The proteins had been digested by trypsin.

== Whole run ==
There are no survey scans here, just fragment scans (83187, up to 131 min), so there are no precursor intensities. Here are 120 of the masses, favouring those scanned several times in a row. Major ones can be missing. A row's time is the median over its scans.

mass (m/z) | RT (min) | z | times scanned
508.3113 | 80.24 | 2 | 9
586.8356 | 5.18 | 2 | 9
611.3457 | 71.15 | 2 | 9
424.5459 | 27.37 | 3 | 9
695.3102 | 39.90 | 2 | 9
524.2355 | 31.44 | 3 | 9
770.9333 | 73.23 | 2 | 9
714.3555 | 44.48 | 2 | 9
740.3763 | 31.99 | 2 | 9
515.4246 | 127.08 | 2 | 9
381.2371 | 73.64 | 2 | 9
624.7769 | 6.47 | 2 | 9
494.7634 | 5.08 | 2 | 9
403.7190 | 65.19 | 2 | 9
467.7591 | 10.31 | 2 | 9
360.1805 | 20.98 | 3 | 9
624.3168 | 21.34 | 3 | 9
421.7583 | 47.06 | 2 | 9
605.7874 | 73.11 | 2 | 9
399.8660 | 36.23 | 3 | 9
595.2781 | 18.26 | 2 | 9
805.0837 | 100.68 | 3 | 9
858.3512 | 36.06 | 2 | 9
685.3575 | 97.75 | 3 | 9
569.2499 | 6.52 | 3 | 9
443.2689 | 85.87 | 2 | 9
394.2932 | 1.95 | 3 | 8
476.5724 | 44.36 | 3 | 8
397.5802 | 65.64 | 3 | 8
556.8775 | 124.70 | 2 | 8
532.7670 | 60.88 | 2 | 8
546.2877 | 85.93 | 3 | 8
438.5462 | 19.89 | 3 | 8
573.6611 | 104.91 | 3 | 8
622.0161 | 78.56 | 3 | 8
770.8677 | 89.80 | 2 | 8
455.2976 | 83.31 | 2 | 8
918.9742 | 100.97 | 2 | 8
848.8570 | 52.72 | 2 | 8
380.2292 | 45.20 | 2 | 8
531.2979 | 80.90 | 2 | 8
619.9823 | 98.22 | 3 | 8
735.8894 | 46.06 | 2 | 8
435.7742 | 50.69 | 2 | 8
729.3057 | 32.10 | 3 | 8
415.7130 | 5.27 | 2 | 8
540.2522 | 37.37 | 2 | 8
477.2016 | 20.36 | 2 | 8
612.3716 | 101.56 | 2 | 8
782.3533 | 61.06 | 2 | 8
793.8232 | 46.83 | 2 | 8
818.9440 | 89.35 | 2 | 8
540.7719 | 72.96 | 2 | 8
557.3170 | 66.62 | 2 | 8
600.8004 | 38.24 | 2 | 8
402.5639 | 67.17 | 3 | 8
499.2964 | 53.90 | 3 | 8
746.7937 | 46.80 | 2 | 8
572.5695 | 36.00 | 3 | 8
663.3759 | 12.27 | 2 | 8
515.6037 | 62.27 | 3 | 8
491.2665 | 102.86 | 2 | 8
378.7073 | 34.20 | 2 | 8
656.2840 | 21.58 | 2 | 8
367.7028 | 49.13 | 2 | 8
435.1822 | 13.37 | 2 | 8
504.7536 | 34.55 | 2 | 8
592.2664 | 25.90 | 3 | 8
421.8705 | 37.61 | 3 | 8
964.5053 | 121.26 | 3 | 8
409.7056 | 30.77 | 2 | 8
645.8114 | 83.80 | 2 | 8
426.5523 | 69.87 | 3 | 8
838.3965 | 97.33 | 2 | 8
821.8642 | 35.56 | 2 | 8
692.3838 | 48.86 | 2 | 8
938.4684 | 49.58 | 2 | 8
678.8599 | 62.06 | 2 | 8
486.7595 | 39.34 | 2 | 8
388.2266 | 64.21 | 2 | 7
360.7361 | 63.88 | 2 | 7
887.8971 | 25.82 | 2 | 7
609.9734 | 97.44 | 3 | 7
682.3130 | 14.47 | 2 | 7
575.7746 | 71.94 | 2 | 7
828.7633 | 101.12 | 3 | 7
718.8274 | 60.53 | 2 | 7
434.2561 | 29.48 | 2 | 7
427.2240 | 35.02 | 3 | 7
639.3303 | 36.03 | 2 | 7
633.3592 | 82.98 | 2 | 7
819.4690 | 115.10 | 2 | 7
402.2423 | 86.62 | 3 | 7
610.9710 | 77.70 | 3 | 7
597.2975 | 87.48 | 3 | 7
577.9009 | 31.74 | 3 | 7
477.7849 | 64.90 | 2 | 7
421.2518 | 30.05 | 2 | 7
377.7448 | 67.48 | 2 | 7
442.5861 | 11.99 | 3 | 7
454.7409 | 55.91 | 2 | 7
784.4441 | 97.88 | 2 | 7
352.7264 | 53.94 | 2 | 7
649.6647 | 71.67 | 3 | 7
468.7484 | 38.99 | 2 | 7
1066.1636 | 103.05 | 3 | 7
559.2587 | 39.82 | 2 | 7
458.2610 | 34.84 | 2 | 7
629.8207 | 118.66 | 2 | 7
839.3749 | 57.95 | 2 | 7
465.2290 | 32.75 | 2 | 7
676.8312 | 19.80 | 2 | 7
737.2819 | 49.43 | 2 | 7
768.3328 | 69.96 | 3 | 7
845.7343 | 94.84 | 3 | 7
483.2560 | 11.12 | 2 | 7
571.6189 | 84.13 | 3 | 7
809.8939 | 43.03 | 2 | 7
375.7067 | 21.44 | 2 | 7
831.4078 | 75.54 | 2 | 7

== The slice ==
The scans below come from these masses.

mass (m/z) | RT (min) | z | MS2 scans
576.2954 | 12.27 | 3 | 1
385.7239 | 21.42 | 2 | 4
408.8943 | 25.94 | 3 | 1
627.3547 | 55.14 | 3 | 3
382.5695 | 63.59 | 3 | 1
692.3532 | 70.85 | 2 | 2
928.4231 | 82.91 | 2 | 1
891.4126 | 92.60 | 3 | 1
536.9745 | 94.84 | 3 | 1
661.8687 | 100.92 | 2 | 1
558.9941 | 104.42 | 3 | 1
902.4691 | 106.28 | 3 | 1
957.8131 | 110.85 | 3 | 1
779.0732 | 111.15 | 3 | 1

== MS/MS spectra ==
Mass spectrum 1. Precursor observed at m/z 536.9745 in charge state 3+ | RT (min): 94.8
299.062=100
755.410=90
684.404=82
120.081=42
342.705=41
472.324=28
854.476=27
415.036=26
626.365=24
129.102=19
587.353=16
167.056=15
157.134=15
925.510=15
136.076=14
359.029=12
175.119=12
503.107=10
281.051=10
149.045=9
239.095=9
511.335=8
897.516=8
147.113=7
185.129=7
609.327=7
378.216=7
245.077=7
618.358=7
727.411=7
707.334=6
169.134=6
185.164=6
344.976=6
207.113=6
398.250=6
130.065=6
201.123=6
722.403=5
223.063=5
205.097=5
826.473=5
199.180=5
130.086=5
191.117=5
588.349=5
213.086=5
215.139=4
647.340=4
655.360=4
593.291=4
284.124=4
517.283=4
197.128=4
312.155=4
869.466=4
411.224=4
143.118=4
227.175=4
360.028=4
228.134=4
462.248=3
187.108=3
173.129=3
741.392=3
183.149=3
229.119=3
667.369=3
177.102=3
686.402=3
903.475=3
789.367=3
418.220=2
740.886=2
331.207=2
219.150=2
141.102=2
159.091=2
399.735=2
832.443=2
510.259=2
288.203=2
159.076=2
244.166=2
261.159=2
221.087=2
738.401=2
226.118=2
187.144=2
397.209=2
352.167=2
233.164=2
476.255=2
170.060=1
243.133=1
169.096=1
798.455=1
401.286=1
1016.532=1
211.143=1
Matched peaks: 175.12 = y1 +R; 288.20 = y2 +L; 401.29 = y3 +L; 472.32 = y4 +A; 587.35 = y5 +D; 684.40 = y6 +P; 342.71 = y6^2; 398.25 = b4; 511.34 = b5 +L; 626.37 = b6 +D; 755.41 = b7 +E; 854.48 = b8 +V; 925.51 = b9 +A; 191.12 = b4-NH3^2; 727.41 = a7; 826.47 = a8; 897.52 = a9; 141.10 = internal AP-CO; 157.13 = internal LA-CO; 169.10 = internal AP; 185.13 = internal LA; 199.18 = internal LL-CO; 201.12 = internal LD-CO; 213.09 = internal PD; 227.18 = internal LL; 229.12 = internal LD; 245.08 = internal DE; 284.12 = internal APD; 397.21 = internal EVAP
Candidate peptides:
- RGLALDEVAPDALLR (firm)

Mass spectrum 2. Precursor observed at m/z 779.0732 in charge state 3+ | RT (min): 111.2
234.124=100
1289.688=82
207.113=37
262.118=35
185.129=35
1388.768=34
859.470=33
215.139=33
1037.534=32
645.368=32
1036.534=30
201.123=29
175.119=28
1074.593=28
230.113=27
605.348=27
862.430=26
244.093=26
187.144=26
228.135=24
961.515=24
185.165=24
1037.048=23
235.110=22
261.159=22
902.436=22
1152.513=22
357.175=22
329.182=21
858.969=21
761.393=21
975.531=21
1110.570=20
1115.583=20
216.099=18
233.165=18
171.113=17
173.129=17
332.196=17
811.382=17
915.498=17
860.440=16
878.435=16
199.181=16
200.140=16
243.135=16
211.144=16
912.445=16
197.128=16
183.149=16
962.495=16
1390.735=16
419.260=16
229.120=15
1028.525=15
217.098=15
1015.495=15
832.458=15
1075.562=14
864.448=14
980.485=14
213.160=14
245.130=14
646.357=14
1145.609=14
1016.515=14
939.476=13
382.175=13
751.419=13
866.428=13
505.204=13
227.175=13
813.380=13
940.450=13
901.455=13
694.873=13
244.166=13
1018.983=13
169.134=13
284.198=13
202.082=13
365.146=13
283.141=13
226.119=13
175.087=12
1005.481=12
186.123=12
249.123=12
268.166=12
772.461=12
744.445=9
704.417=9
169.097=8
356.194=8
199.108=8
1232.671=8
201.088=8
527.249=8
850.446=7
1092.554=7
Matched peaks: 419.26 = y4; 605.35 = y5 +W; 704.42 = y6 +V; 832.46 = y7 +Q; 961.52 = y8 +E; 1074.59 = y9 +L; 1145.61 = y10 +A; 1232.67 = y11 +S; 1289.69 = y12 +G; 1388.77 = y13 +V; 694.87 = y13^2; 751.42 = y14^2 +L; 858.97 = y16^2 +NT; 915.50 = y17^2 +I; 1037.05 = y19^2 +NE; 1110.57 = y20^2 +F; 262.12 = b2 +NF; 505.20 = b4 +NE; 850.45 = y16-NH3^2; 1028.53 = b9-NH3; 234.12 = a2; 216.10 = internal GSA; 329.18 = internal INT; 357.18 = internal NEI; 859.47 = y16^2 isotope
Candidate peptides:
- NFNEINTLVGSALEQVWSGKK at M+1 (good)

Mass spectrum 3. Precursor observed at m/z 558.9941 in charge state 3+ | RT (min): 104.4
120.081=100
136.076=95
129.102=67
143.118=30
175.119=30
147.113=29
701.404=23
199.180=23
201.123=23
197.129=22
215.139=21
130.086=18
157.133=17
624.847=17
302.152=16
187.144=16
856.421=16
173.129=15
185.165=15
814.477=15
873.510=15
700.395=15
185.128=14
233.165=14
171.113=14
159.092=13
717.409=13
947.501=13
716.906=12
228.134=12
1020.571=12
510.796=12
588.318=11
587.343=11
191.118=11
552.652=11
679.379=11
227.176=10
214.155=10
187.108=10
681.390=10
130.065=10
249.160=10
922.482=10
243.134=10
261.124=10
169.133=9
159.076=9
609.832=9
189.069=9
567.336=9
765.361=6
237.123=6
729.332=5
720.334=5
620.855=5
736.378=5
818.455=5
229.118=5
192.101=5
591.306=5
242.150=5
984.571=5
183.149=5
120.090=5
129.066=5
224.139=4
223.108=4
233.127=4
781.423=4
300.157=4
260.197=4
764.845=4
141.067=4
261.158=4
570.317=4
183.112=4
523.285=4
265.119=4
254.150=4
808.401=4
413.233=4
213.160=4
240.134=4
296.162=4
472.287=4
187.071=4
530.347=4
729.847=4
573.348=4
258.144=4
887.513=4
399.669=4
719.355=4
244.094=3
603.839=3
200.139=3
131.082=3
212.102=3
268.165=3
Matched peaks: 175.12 = y1 +R; 587.34 = y5; 873.51 = y8 +GTK; 1020.57 = y9 +F; 510.80 = y9^2; 567.34 = y10^2 +L; 624.85 = y11^2 +D; 681.39 = y12^2 +L; 716.91 = y13^2 +A; 242.15 = b2 +QL; 570.32 = y5-NH3; 224.14 = b2-H2O; 296.16 = b3-NH3; 523.29 = b5-H2O; 214.16 = a2; 552.65 = p-H2O^3; 120.08 = immonium F; 717.41 = y13^2 isotope
Candidate peptides:
- QLALDLFGTKDAIIR at M+1 (firm)

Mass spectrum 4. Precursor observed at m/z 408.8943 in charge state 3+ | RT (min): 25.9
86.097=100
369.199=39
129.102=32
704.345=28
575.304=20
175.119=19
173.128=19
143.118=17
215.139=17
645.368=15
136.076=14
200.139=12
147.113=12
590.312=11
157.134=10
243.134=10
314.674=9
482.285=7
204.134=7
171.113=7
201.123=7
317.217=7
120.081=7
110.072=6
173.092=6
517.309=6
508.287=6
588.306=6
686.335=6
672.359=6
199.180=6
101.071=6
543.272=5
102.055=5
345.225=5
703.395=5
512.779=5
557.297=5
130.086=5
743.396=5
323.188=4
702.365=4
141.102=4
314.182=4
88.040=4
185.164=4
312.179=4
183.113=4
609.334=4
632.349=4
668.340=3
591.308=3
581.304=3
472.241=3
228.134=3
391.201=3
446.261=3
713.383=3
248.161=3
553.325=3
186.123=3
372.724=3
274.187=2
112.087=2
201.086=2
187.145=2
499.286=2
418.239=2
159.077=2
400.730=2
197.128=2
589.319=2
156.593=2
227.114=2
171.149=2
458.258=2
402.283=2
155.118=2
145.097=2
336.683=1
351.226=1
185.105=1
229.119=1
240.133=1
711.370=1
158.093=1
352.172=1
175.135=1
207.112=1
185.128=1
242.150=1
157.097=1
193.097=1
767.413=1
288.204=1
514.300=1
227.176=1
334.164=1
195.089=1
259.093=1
Matched peaks: 175.12 = y1 +R; 312.18 = y2 +H; 156.59 = y2^2; 369.20 = y3 +G; 185.11 = y3^2; 482.29 = y4 +I; 553.33 = y5 +A; 668.34 = y6 +D; 767.41 = y7 +V; 512.78 = y9^2 +KE; 201.12 = b2 +SL; 458.26 = b4 +KE; 672.36 = b6 +VD; 336.68 = b6^2; 743.40 = b7 +A; 158.09 = y1-NH3; 352.17 = y3-NH3; 183.11 = b2-H2O; 173.13 = a2; 242.15 = internal AIG; 472.24 = internal KEVD; 86.10 = immonium L/I; 88.04 = immonium D; 102.06 = immonium E; 110.07 = immonium H; 112.09 = immonium R-NH3
Candidate peptides:
- SLKEVDAIGHR (firm)

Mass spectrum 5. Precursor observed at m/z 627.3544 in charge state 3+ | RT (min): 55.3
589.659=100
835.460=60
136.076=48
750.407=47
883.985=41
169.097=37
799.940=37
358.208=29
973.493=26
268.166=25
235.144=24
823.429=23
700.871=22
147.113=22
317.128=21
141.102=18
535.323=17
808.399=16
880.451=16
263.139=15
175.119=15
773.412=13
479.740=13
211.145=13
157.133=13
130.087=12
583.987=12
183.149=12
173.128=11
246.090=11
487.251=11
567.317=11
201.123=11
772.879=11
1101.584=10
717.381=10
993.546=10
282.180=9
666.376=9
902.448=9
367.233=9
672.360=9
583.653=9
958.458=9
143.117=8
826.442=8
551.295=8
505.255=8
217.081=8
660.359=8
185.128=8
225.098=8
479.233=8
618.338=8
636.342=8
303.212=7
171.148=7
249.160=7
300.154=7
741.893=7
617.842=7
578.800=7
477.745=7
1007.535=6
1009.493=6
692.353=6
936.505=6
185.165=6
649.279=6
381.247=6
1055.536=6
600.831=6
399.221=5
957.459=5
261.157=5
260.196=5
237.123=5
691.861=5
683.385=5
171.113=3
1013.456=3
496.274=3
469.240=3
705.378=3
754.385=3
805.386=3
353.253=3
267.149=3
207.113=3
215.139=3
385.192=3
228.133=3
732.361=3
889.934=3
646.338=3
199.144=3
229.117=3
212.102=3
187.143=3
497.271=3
Matched peaks: 147.11 = y1 +K; 261.16 = y2 +N; 358.21 = y3 +P; 487.25 = y4 +E; 672.36 = y6 +GK; 773.41 = y7 +T; 902.45 = y8 +E; 973.49 = y9 +A; 1101.58 = y10 +K; 551.30 = y10^2; 600.83 = y11^2 +V; 636.34 = y12^2 +A; 700.87 = y13^2 +E; 750.41 = y14^2 +V; 799.94 = y15^2 +V; 835.46 = y16^2 +A; 883.99 = y17^2 +P; 589.66 = y17^3; 211.15 = b2 +IP; 282.18 = b3 +A; 381.25 = b4 +V; 130.09 = y1-NH3; 469.24 = y4-H2O; 691.86 = y13-H2O^2; 692.35 = y13-NH3^2; 741.89 = y14-NH3^2; 826.44 = y16-H2O^2; 183.15 = a2; 353.25 = a4; 268.17 = internal PAV; 300.15 = internal VEA; 367.23 = internal PAVV; 399.22 = internal AVVE; 496.27 = internal PAVVE; 567.32 = internal PAVVEA
Candidate peptides:
- IPAVVEAVKAETGKEPNK (firm)

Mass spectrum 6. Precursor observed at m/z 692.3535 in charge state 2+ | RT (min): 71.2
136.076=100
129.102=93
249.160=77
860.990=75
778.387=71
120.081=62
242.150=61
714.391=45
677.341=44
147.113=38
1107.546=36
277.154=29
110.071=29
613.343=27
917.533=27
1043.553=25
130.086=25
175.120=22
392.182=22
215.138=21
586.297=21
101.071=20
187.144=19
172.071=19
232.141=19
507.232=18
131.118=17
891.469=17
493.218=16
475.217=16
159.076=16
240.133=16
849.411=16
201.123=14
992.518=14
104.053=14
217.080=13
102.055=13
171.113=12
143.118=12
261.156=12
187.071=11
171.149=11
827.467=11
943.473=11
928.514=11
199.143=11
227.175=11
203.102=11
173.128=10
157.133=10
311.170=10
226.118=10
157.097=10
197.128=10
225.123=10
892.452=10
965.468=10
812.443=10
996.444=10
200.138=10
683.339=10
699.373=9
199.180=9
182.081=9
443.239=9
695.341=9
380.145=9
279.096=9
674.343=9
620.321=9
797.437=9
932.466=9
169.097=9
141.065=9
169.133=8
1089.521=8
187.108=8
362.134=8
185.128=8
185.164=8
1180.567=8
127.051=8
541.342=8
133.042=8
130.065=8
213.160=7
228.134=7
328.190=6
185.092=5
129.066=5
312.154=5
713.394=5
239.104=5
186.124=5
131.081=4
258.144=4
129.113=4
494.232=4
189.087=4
Matched peaks: 175.12 = y1 +R; 232.14 = y2 +G; 507.23 = y4 +QM(+15.99); 620.32 = y5 +I; 677.34 = y6 +G; 778.39 = y7 +T; 891.47 = y8 +L; 992.52 = y9 +T; 1107.55 = y10 +D; 277.15 = b2 +LY; 392.18 = b3 +D; 443.24 = y4-CH4SO; 613.34 = y6-CH4SO; 714.39 = y7-CH4SO; 827.47 = y8-CH4SO; 1043.55 = y10-CH4SO; 475.22 = b4-H2O; 249.16 = a2; 683.34 = p-H2O^2; 362.13 = internal YDT-H2O; 380.15 = internal YDT; 101.07 = immonium Q; 104.05 = immonium M; 129.11 = immonium R; 136.08 = immonium Y
Candidate peptides:
- LYDTLTGIQM(+15.99)GR (firm)

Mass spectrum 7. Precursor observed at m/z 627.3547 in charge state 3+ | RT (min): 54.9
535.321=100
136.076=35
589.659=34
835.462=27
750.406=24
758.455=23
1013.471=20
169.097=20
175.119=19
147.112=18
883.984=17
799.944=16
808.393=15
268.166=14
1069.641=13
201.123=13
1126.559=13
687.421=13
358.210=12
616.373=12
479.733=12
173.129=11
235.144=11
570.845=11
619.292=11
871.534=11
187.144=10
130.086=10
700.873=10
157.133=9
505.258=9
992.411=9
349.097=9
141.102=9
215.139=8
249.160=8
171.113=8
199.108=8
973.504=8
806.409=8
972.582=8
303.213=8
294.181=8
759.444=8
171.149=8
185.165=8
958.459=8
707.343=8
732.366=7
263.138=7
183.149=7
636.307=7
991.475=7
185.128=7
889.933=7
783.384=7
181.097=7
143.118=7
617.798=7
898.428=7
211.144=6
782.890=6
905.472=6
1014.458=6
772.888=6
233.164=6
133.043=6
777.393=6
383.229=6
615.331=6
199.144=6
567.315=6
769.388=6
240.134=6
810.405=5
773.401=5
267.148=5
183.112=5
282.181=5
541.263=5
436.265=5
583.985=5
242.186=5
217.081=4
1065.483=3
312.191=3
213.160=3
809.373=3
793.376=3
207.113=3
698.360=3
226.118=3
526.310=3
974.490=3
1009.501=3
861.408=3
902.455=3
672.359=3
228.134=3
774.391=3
Same precursor as scan 5 and at about the same time. The peaks in common include scan 5's y8, y9, y13^2, y14^2, y15^2, y16^2, y17^2 and y17^3.
Matched peaks: 147.11 = y1 +K; 358.21 = y3 +PN; 672.36 = y6 +GKE; 902.46 = y8 +ET; 973.50 = y9 +A; 700.87 = y13^2; 750.41 = y14^2 +V; 799.94 = y15^2 +V; 835.46 = y16^2 +A; 883.98 = y17^2 +P; 589.66 = y17^3; 211.14 = b2 +IP; 282.18 = b3 +A; 130.09 = y1-NH3; 183.15 = a2
Candidate peptides:
- IPAVVEAVKAETGKEPNK (firm)

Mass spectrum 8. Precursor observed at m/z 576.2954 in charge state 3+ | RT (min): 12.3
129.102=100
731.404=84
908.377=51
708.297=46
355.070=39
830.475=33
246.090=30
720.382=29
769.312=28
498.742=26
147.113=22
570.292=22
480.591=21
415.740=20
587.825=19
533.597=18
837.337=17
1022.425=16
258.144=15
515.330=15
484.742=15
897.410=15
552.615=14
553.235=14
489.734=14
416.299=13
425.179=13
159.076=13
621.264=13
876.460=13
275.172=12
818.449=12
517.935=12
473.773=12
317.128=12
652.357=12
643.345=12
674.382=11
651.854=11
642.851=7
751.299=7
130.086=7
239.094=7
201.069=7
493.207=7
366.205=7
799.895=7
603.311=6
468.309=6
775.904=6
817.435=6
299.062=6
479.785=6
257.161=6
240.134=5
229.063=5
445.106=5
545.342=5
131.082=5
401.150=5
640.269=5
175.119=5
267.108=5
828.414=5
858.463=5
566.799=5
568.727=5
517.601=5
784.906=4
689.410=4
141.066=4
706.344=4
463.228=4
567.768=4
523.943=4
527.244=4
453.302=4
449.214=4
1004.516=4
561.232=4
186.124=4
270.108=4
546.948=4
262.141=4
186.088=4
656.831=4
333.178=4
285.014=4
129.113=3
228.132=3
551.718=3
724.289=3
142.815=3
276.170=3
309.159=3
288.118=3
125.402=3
Matched peaks: 147.11 = y1 +K; 416.30 = y3 +IR; 545.34 = y4 +E; 674.38 = y5 +E; 731.40 = y6 +G; 366.21 = y6^2; 830.48 = y7 +V; 415.74 = y7^2; 479.79 = y8^2 +K; 587.83 = y10^2 +SE; 651.85 = y11^2 +Q; 720.38 = y12^2 +H; 480.59 = y12^3; 784.91 = y13^2 +E; 828.41 = y14^2 +S; 552.62 = y14^3; 159.08 = b2 +AS; 288.12 = b3 +E; 425.18 = b4 +H; 553.24 = b5 +Q; 640.27 = b6 +S; 769.31 = b7 +E; 897.41 = b8 +K; 498.74 = b9^2 +V; 527.24 = b10^2 +G; 129.10 = y1-H2O; 130.09 = y1-NH3; 642.85 = y11-H2O^2; 643.35 = y11-NH3^2; 775.90 = y13-H2O^2; 141.07 = b2-H2O; 270.11 = b3-H2O; 751.30 = b7-H2O; 489.73 = b9-H2O^2; 131.08 = a2; 570.29 = p-H2O^3; 240.13 = internal EK-H2O; 258.14 = internal EK; 267.11 = internal EH; 129.11 = immonium R; 652.36 = y11^2 isotope
Candidate peptides:
- ASEHQSEKVGEEIRK (firm)

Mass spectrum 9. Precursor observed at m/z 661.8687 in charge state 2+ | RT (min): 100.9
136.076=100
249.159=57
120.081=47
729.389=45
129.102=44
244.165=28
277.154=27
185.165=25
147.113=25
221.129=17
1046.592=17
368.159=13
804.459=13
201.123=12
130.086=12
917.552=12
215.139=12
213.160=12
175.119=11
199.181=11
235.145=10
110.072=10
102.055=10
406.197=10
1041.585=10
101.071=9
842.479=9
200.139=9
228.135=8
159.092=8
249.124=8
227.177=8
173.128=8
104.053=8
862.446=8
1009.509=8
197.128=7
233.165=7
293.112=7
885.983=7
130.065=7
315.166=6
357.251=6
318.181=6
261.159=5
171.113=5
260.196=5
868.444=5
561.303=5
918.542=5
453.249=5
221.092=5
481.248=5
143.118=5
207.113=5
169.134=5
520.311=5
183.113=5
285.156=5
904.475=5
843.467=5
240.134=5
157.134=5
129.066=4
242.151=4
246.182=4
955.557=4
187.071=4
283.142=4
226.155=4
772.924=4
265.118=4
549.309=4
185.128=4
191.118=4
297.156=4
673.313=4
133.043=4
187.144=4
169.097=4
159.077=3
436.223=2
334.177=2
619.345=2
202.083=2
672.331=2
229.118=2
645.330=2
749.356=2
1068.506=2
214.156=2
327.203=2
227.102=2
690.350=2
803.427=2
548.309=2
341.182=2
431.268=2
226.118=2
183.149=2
Matched peaks: 147.11 = y1 +K; 244.17 = y2 +P; 357.25 = y3 +L; 520.31 = y4 +Y; 804.46 = y7 +GNI; 917.55 = y8 +L; 1046.59 = y9 +E; 277.15 = b2 +LY; 406.20 = b3 +E; 690.35 = b6 +LGN; 803.43 = b7 +I; 129.10 = y1-H2O; 130.09 = y1-NH3; 226.16 = y2-H2O; 672.33 = b6-H2O; 673.31 = b6-NH3; 249.16 = a2; 285.16 = internal LGN; 102.06 = immonium E; 136.08 = immonium Y
Candidate peptides:
- LYELGNIYLPK (firm)

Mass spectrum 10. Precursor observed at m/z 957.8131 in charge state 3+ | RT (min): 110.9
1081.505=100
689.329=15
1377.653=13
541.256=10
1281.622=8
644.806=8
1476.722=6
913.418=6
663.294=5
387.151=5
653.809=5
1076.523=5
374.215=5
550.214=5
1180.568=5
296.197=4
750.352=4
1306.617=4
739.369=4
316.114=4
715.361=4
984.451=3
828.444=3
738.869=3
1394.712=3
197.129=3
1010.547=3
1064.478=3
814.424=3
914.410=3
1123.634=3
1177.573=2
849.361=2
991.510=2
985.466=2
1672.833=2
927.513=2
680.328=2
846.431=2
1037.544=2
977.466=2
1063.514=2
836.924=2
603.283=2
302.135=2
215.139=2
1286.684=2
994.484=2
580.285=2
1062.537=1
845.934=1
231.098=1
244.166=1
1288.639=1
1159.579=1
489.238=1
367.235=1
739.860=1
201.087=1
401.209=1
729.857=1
Matched peaks: 374.22 = y3 +AQR; 489.24 = y4 +D; 603.28 = y5 +N; 750.35 = y6 +F; 913.42 = y7 +Y; 984.45 = y8 +A; 1081.51 = y9 +P; 541.26 = y9^2; 1180.57 = y10 +V; 1281.62 = y11 +T; 1394.71 = y12 +I; 316.11 = b3 +DAE; 387.15 = b4 +A; 550.21 = b5 +Y; 663.29 = b6 +L; 849.36 = b8 +GE; 977.47 = b9 +K; 1076.52 = b10 +V; 1177.57 = b11 +T; 1306.62 = b12 +E; 653.81 = b12^2; 1377.65 = b13 +A; 689.33 = b13^2; 1476.72 = b14 +V; 738.87 = b14^2; 845.93 = b16^2 +IT; 1064.48 = y9-NH3; 580.29 = b11-H2O^2; 644.81 = b12-H2O^2; 680.33 = b13-H2O^2; 729.86 = b14-H2O^2; 1672.83 = b16-H2O; 836.92 = b16-H2O^2; 197.13 = internal VP; 201.09 = internal AE; 215.14 = internal IT; 231.10 = internal TE; 302.14 = internal TEA; 739.37 = b14^2 isotope; 846.43 = b16^2 isotope
Candidate peptides:
- DAEAYLGEKVTEAVITVPAYFNDAQR at M+1 (firm)

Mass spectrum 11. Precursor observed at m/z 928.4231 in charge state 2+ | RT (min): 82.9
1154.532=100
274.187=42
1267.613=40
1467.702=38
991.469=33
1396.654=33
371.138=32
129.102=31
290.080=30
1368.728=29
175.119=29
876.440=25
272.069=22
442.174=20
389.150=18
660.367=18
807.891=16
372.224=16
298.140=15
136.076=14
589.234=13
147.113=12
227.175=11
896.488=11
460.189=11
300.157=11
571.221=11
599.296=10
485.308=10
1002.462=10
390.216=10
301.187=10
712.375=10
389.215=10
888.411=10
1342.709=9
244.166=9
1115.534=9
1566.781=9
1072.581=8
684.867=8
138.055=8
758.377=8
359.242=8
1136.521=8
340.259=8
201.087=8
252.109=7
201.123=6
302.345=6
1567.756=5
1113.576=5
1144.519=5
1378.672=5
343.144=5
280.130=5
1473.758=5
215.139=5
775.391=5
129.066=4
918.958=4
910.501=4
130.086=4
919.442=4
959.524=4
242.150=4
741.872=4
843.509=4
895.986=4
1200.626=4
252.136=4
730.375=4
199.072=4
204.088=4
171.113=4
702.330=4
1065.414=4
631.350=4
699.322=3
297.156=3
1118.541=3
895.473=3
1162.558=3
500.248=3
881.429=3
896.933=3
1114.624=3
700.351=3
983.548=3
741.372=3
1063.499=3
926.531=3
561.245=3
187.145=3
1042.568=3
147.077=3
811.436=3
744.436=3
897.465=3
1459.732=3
Matched peaks: 175.12 = y1 +R; 359.24 = y3 +AI; 660.37 = y6 +TAE; 775.39 = y7 +D; 876.44 = y8 +T; 991.47 = y9 +D; 1154.53 = y10 +Y; 1267.61 = y11 +I; 1396.65 = y12 +E; 1467.70 = y13 +A; 1566.78 = y14 +V; 290.08 = b2 +EC(+57.02); 389.15 = b3 +V; 460.19 = b4 +A; 589.23 = b5 +E; 758.38 = y7-NH3; 1136.52 = y10-H2O; 1378.67 = y12-H2O; 272.07 = b2-H2O; 371.14 = b3-H2O; 442.17 = b4-H2O; 571.22 = b5-H2O; 171.11 = internal VA; 201.09 = internal AE; 300.16 = internal VAE; 136.08 = immonium Y
Candidate peptides:
- EC(+57.02)VAEIYDTDTAEAIR (firm)

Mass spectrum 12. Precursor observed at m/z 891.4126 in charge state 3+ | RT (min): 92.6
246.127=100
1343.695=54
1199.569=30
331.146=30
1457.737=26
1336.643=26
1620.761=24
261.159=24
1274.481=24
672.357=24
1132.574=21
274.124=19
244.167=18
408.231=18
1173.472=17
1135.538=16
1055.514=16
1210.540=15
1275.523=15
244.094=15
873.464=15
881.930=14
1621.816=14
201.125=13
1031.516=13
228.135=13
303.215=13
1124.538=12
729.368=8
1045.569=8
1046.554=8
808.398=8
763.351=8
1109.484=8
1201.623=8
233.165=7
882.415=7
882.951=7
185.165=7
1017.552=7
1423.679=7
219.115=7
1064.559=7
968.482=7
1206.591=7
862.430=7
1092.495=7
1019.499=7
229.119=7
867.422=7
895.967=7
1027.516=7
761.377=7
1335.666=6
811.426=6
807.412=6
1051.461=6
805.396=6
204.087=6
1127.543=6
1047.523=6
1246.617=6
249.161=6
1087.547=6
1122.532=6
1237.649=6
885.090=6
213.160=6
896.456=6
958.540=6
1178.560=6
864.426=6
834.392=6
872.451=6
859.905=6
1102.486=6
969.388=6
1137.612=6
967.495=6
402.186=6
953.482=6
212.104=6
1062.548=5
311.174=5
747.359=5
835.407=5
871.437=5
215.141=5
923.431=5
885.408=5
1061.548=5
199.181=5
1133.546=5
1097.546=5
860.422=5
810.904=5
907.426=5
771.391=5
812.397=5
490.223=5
Matched peaks: 303.22 = y2 +RK; 958.54 = y8; 1045.57 = y9 +S; 1246.62 = y11 +NS; 1343.70 = y12 +P; 672.36 = y12^2; 1457.74 = y13 +N; 729.37 = y13^2; 810.90 = y14^2 +Y; 860.42 = y15^2 +V; 895.97 = y16^2 +A; 953.48 = y17^2 +D; 1055.51 = y19^2 +GF; 1135.54 = y20^2 +C(+57.02); 1199.57 = y22^2 +GA; 274.12 = b2 +C(+57.02)I; 331.15 = b3 +G; 402.19 = b4 +A; 246.13 = a2; 885.09 = p-H2O^3; 885.41 = p-NH3^3
Candidate peptides:
- C(+57.02)IGAC(+57.02)GFDAVYNPNSSANELLDRK at M+1 (firm)

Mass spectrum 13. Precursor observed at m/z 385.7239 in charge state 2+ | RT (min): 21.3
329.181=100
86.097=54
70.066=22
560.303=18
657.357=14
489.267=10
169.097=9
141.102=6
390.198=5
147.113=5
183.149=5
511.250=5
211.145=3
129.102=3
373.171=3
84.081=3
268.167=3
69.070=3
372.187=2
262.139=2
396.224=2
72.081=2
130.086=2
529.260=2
Matched peaks: 147.11 = y1 +K; 262.14 = y2 +D; 390.20 = y3 +Q; 489.27 = y4 +V; 560.30 = y5 +A; 657.36 = y6 +P; 329.18 = y6^2; 211.15 = b2 +IP; 129.10 = y1-H2O; 130.09 = y1-NH3; 372.19 = y3-H2O; 373.17 = y3-NH3; 183.15 = a2; 141.10 = internal PA-CO; 169.10 = internal PA; 268.17 = internal PAV; 396.22 = internal PAVQ; 511.25 = internal PAVQD; 70.07 = immonium P; 72.08 = immonium V; 84.08 = immonium K-NH3; 86.10 = immonium L/I
Candidate peptides:
- IPAVQDK (good)

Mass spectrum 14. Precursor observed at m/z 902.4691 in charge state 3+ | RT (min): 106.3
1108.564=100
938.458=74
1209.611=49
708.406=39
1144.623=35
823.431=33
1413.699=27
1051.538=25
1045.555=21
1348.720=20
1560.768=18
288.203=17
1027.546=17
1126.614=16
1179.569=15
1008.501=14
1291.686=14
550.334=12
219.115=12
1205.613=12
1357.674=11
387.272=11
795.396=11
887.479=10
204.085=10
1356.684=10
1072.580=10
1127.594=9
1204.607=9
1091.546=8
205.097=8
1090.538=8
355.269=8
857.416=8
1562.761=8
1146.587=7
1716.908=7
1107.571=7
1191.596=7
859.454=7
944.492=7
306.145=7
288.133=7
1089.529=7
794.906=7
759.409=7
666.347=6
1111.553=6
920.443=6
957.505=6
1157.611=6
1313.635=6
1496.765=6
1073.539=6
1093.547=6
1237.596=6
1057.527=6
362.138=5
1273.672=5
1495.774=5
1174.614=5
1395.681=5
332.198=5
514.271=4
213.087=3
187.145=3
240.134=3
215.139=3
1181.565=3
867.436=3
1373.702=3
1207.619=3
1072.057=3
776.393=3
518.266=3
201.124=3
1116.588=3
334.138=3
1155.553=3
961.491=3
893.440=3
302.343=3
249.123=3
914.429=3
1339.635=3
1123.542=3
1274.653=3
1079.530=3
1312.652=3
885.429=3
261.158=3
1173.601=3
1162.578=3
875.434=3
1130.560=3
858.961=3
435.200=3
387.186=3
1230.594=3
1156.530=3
Matched peaks: 288.20 = y2 +LR; 387.27 = y3 +V; 550.33 = y4 +Y; 708.41 = y6 +GT; 823.43 = y7 +D; 938.46 = y8 +D; 1051.54 = y9 +L; 1108.56 = y10 +G; 1209.61 = y11 +T; 1356.68 = y12 +F; 1413.70 = y13 +G; 1560.77 = y14 +F; 355.27 = b3 +KIL; 887.48 = b8; 944.49 = b9 +G; 1045.56 = b10 +T; 1144.62 = b11 +V; 1291.69 = b12 +F; 1348.72 = b13 +G; 1495.77 = b14 +F; 920.44 = y8-H2O; 1090.54 = y10-H2O; 1091.55 = y10-NH3; 1191.60 = y11-H2O; 1339.64 = y12-NH3; 1395.68 = y13-H2O; 1123.54 = y21-NH3^2; 1027.55 = b10-H2O; 514.27 = b10-H2O^2; 1126.61 = b11-H2O; 1127.59 = b11-NH3; 1273.67 = b12-H2O; 1274.65 = b12-NH3; 666.35 = b13-NH3^2; 201.12 = internal LS; 205.10 = internal FG; 249.12 = internal FT; 288.13 = internal GFT-H2O; 306.15 = internal GFT; 387.19 = internal EGTV; 1496.77 = b14 isotope
Candidate peptides:
- KILSTNTEGTVFGFTGLDDGTYVLR at M+1 (firm)

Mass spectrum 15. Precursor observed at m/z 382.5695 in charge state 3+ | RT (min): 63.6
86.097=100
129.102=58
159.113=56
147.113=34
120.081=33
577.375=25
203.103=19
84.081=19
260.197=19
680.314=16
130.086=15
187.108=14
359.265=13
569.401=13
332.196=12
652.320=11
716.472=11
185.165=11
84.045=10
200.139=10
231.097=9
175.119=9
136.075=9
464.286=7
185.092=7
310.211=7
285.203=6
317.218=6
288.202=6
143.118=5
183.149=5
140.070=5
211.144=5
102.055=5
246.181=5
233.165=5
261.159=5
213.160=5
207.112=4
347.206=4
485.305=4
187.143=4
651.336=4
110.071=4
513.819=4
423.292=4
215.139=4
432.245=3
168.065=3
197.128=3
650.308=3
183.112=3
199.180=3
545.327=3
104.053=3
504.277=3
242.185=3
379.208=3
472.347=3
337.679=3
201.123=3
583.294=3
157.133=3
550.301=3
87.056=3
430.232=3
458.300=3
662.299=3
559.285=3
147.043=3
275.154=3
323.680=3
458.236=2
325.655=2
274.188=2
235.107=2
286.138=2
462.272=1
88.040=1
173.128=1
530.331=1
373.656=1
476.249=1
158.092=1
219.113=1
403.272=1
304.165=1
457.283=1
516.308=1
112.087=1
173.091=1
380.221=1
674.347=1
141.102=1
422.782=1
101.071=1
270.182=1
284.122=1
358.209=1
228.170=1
Matched peaks: 147.11 = y1 +K; 260.20 = y2 +L; 359.27 = y3 +V; 472.35 = y4 +I; 569.40 = y5 +P; 285.20 = y5^2; 716.47 = y6 +F; 422.78 = y7^2 +K; 458.30 = y8^2 +A; 231.10 = b2 +TE; 430.23 = b4 +AK; 674.35 = b6 +FP; 337.68 = b6^2; 129.10 = y1-H2O; 130.09 = y1-NH3; 242.19 = y2-H2O; 513.82 = y9-H2O^2; 284.12 = b3-H2O; 559.29 = b5-H2O; 203.10 = a2; 310.21 = internal PIV; 347.21 = internal AKF; 457.28 = internal FPIV; 476.25 = internal EAKF; 84.05 = immonium E-H2O; 84.08 = immonium K-NH3; 86.10 = immonium L/I; 102.06 = immonium E; 120.08 = immonium F
Candidate peptides:
- TEAKFPIVLK (firm)

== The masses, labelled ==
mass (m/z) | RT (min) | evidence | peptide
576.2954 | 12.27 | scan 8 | ASEHQSEKVGEEIRK
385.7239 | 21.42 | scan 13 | IPAVQDK
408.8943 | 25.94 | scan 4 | SLKEVDAIGHR
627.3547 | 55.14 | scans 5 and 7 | IPAVVEAVKAETGKEPNK
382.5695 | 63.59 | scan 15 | TEAKFPIVLK
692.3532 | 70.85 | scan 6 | LYDTLTGIQM(+15.99)GR
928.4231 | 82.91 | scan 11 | EC(+57.02)VAEIYDTDTAEAIR
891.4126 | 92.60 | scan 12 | C(+57.02)IGAC(+57.02)GFDAVYNPNSSANELLDRK at M+1
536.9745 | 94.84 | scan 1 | RGLALDEVAPDALLR
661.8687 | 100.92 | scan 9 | LYELGNIYLPK
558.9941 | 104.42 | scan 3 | QLALDLFGTKDAIIR at M+1
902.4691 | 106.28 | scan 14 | KILSTNTEGTVFGFTGLDDGTYVLR at M+1
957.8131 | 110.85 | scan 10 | DAEAYLGEKVTEAVITVPAYFNDAQR at M+1
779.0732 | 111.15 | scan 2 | NFNEINTLVGSALEQVWSGKK at M+1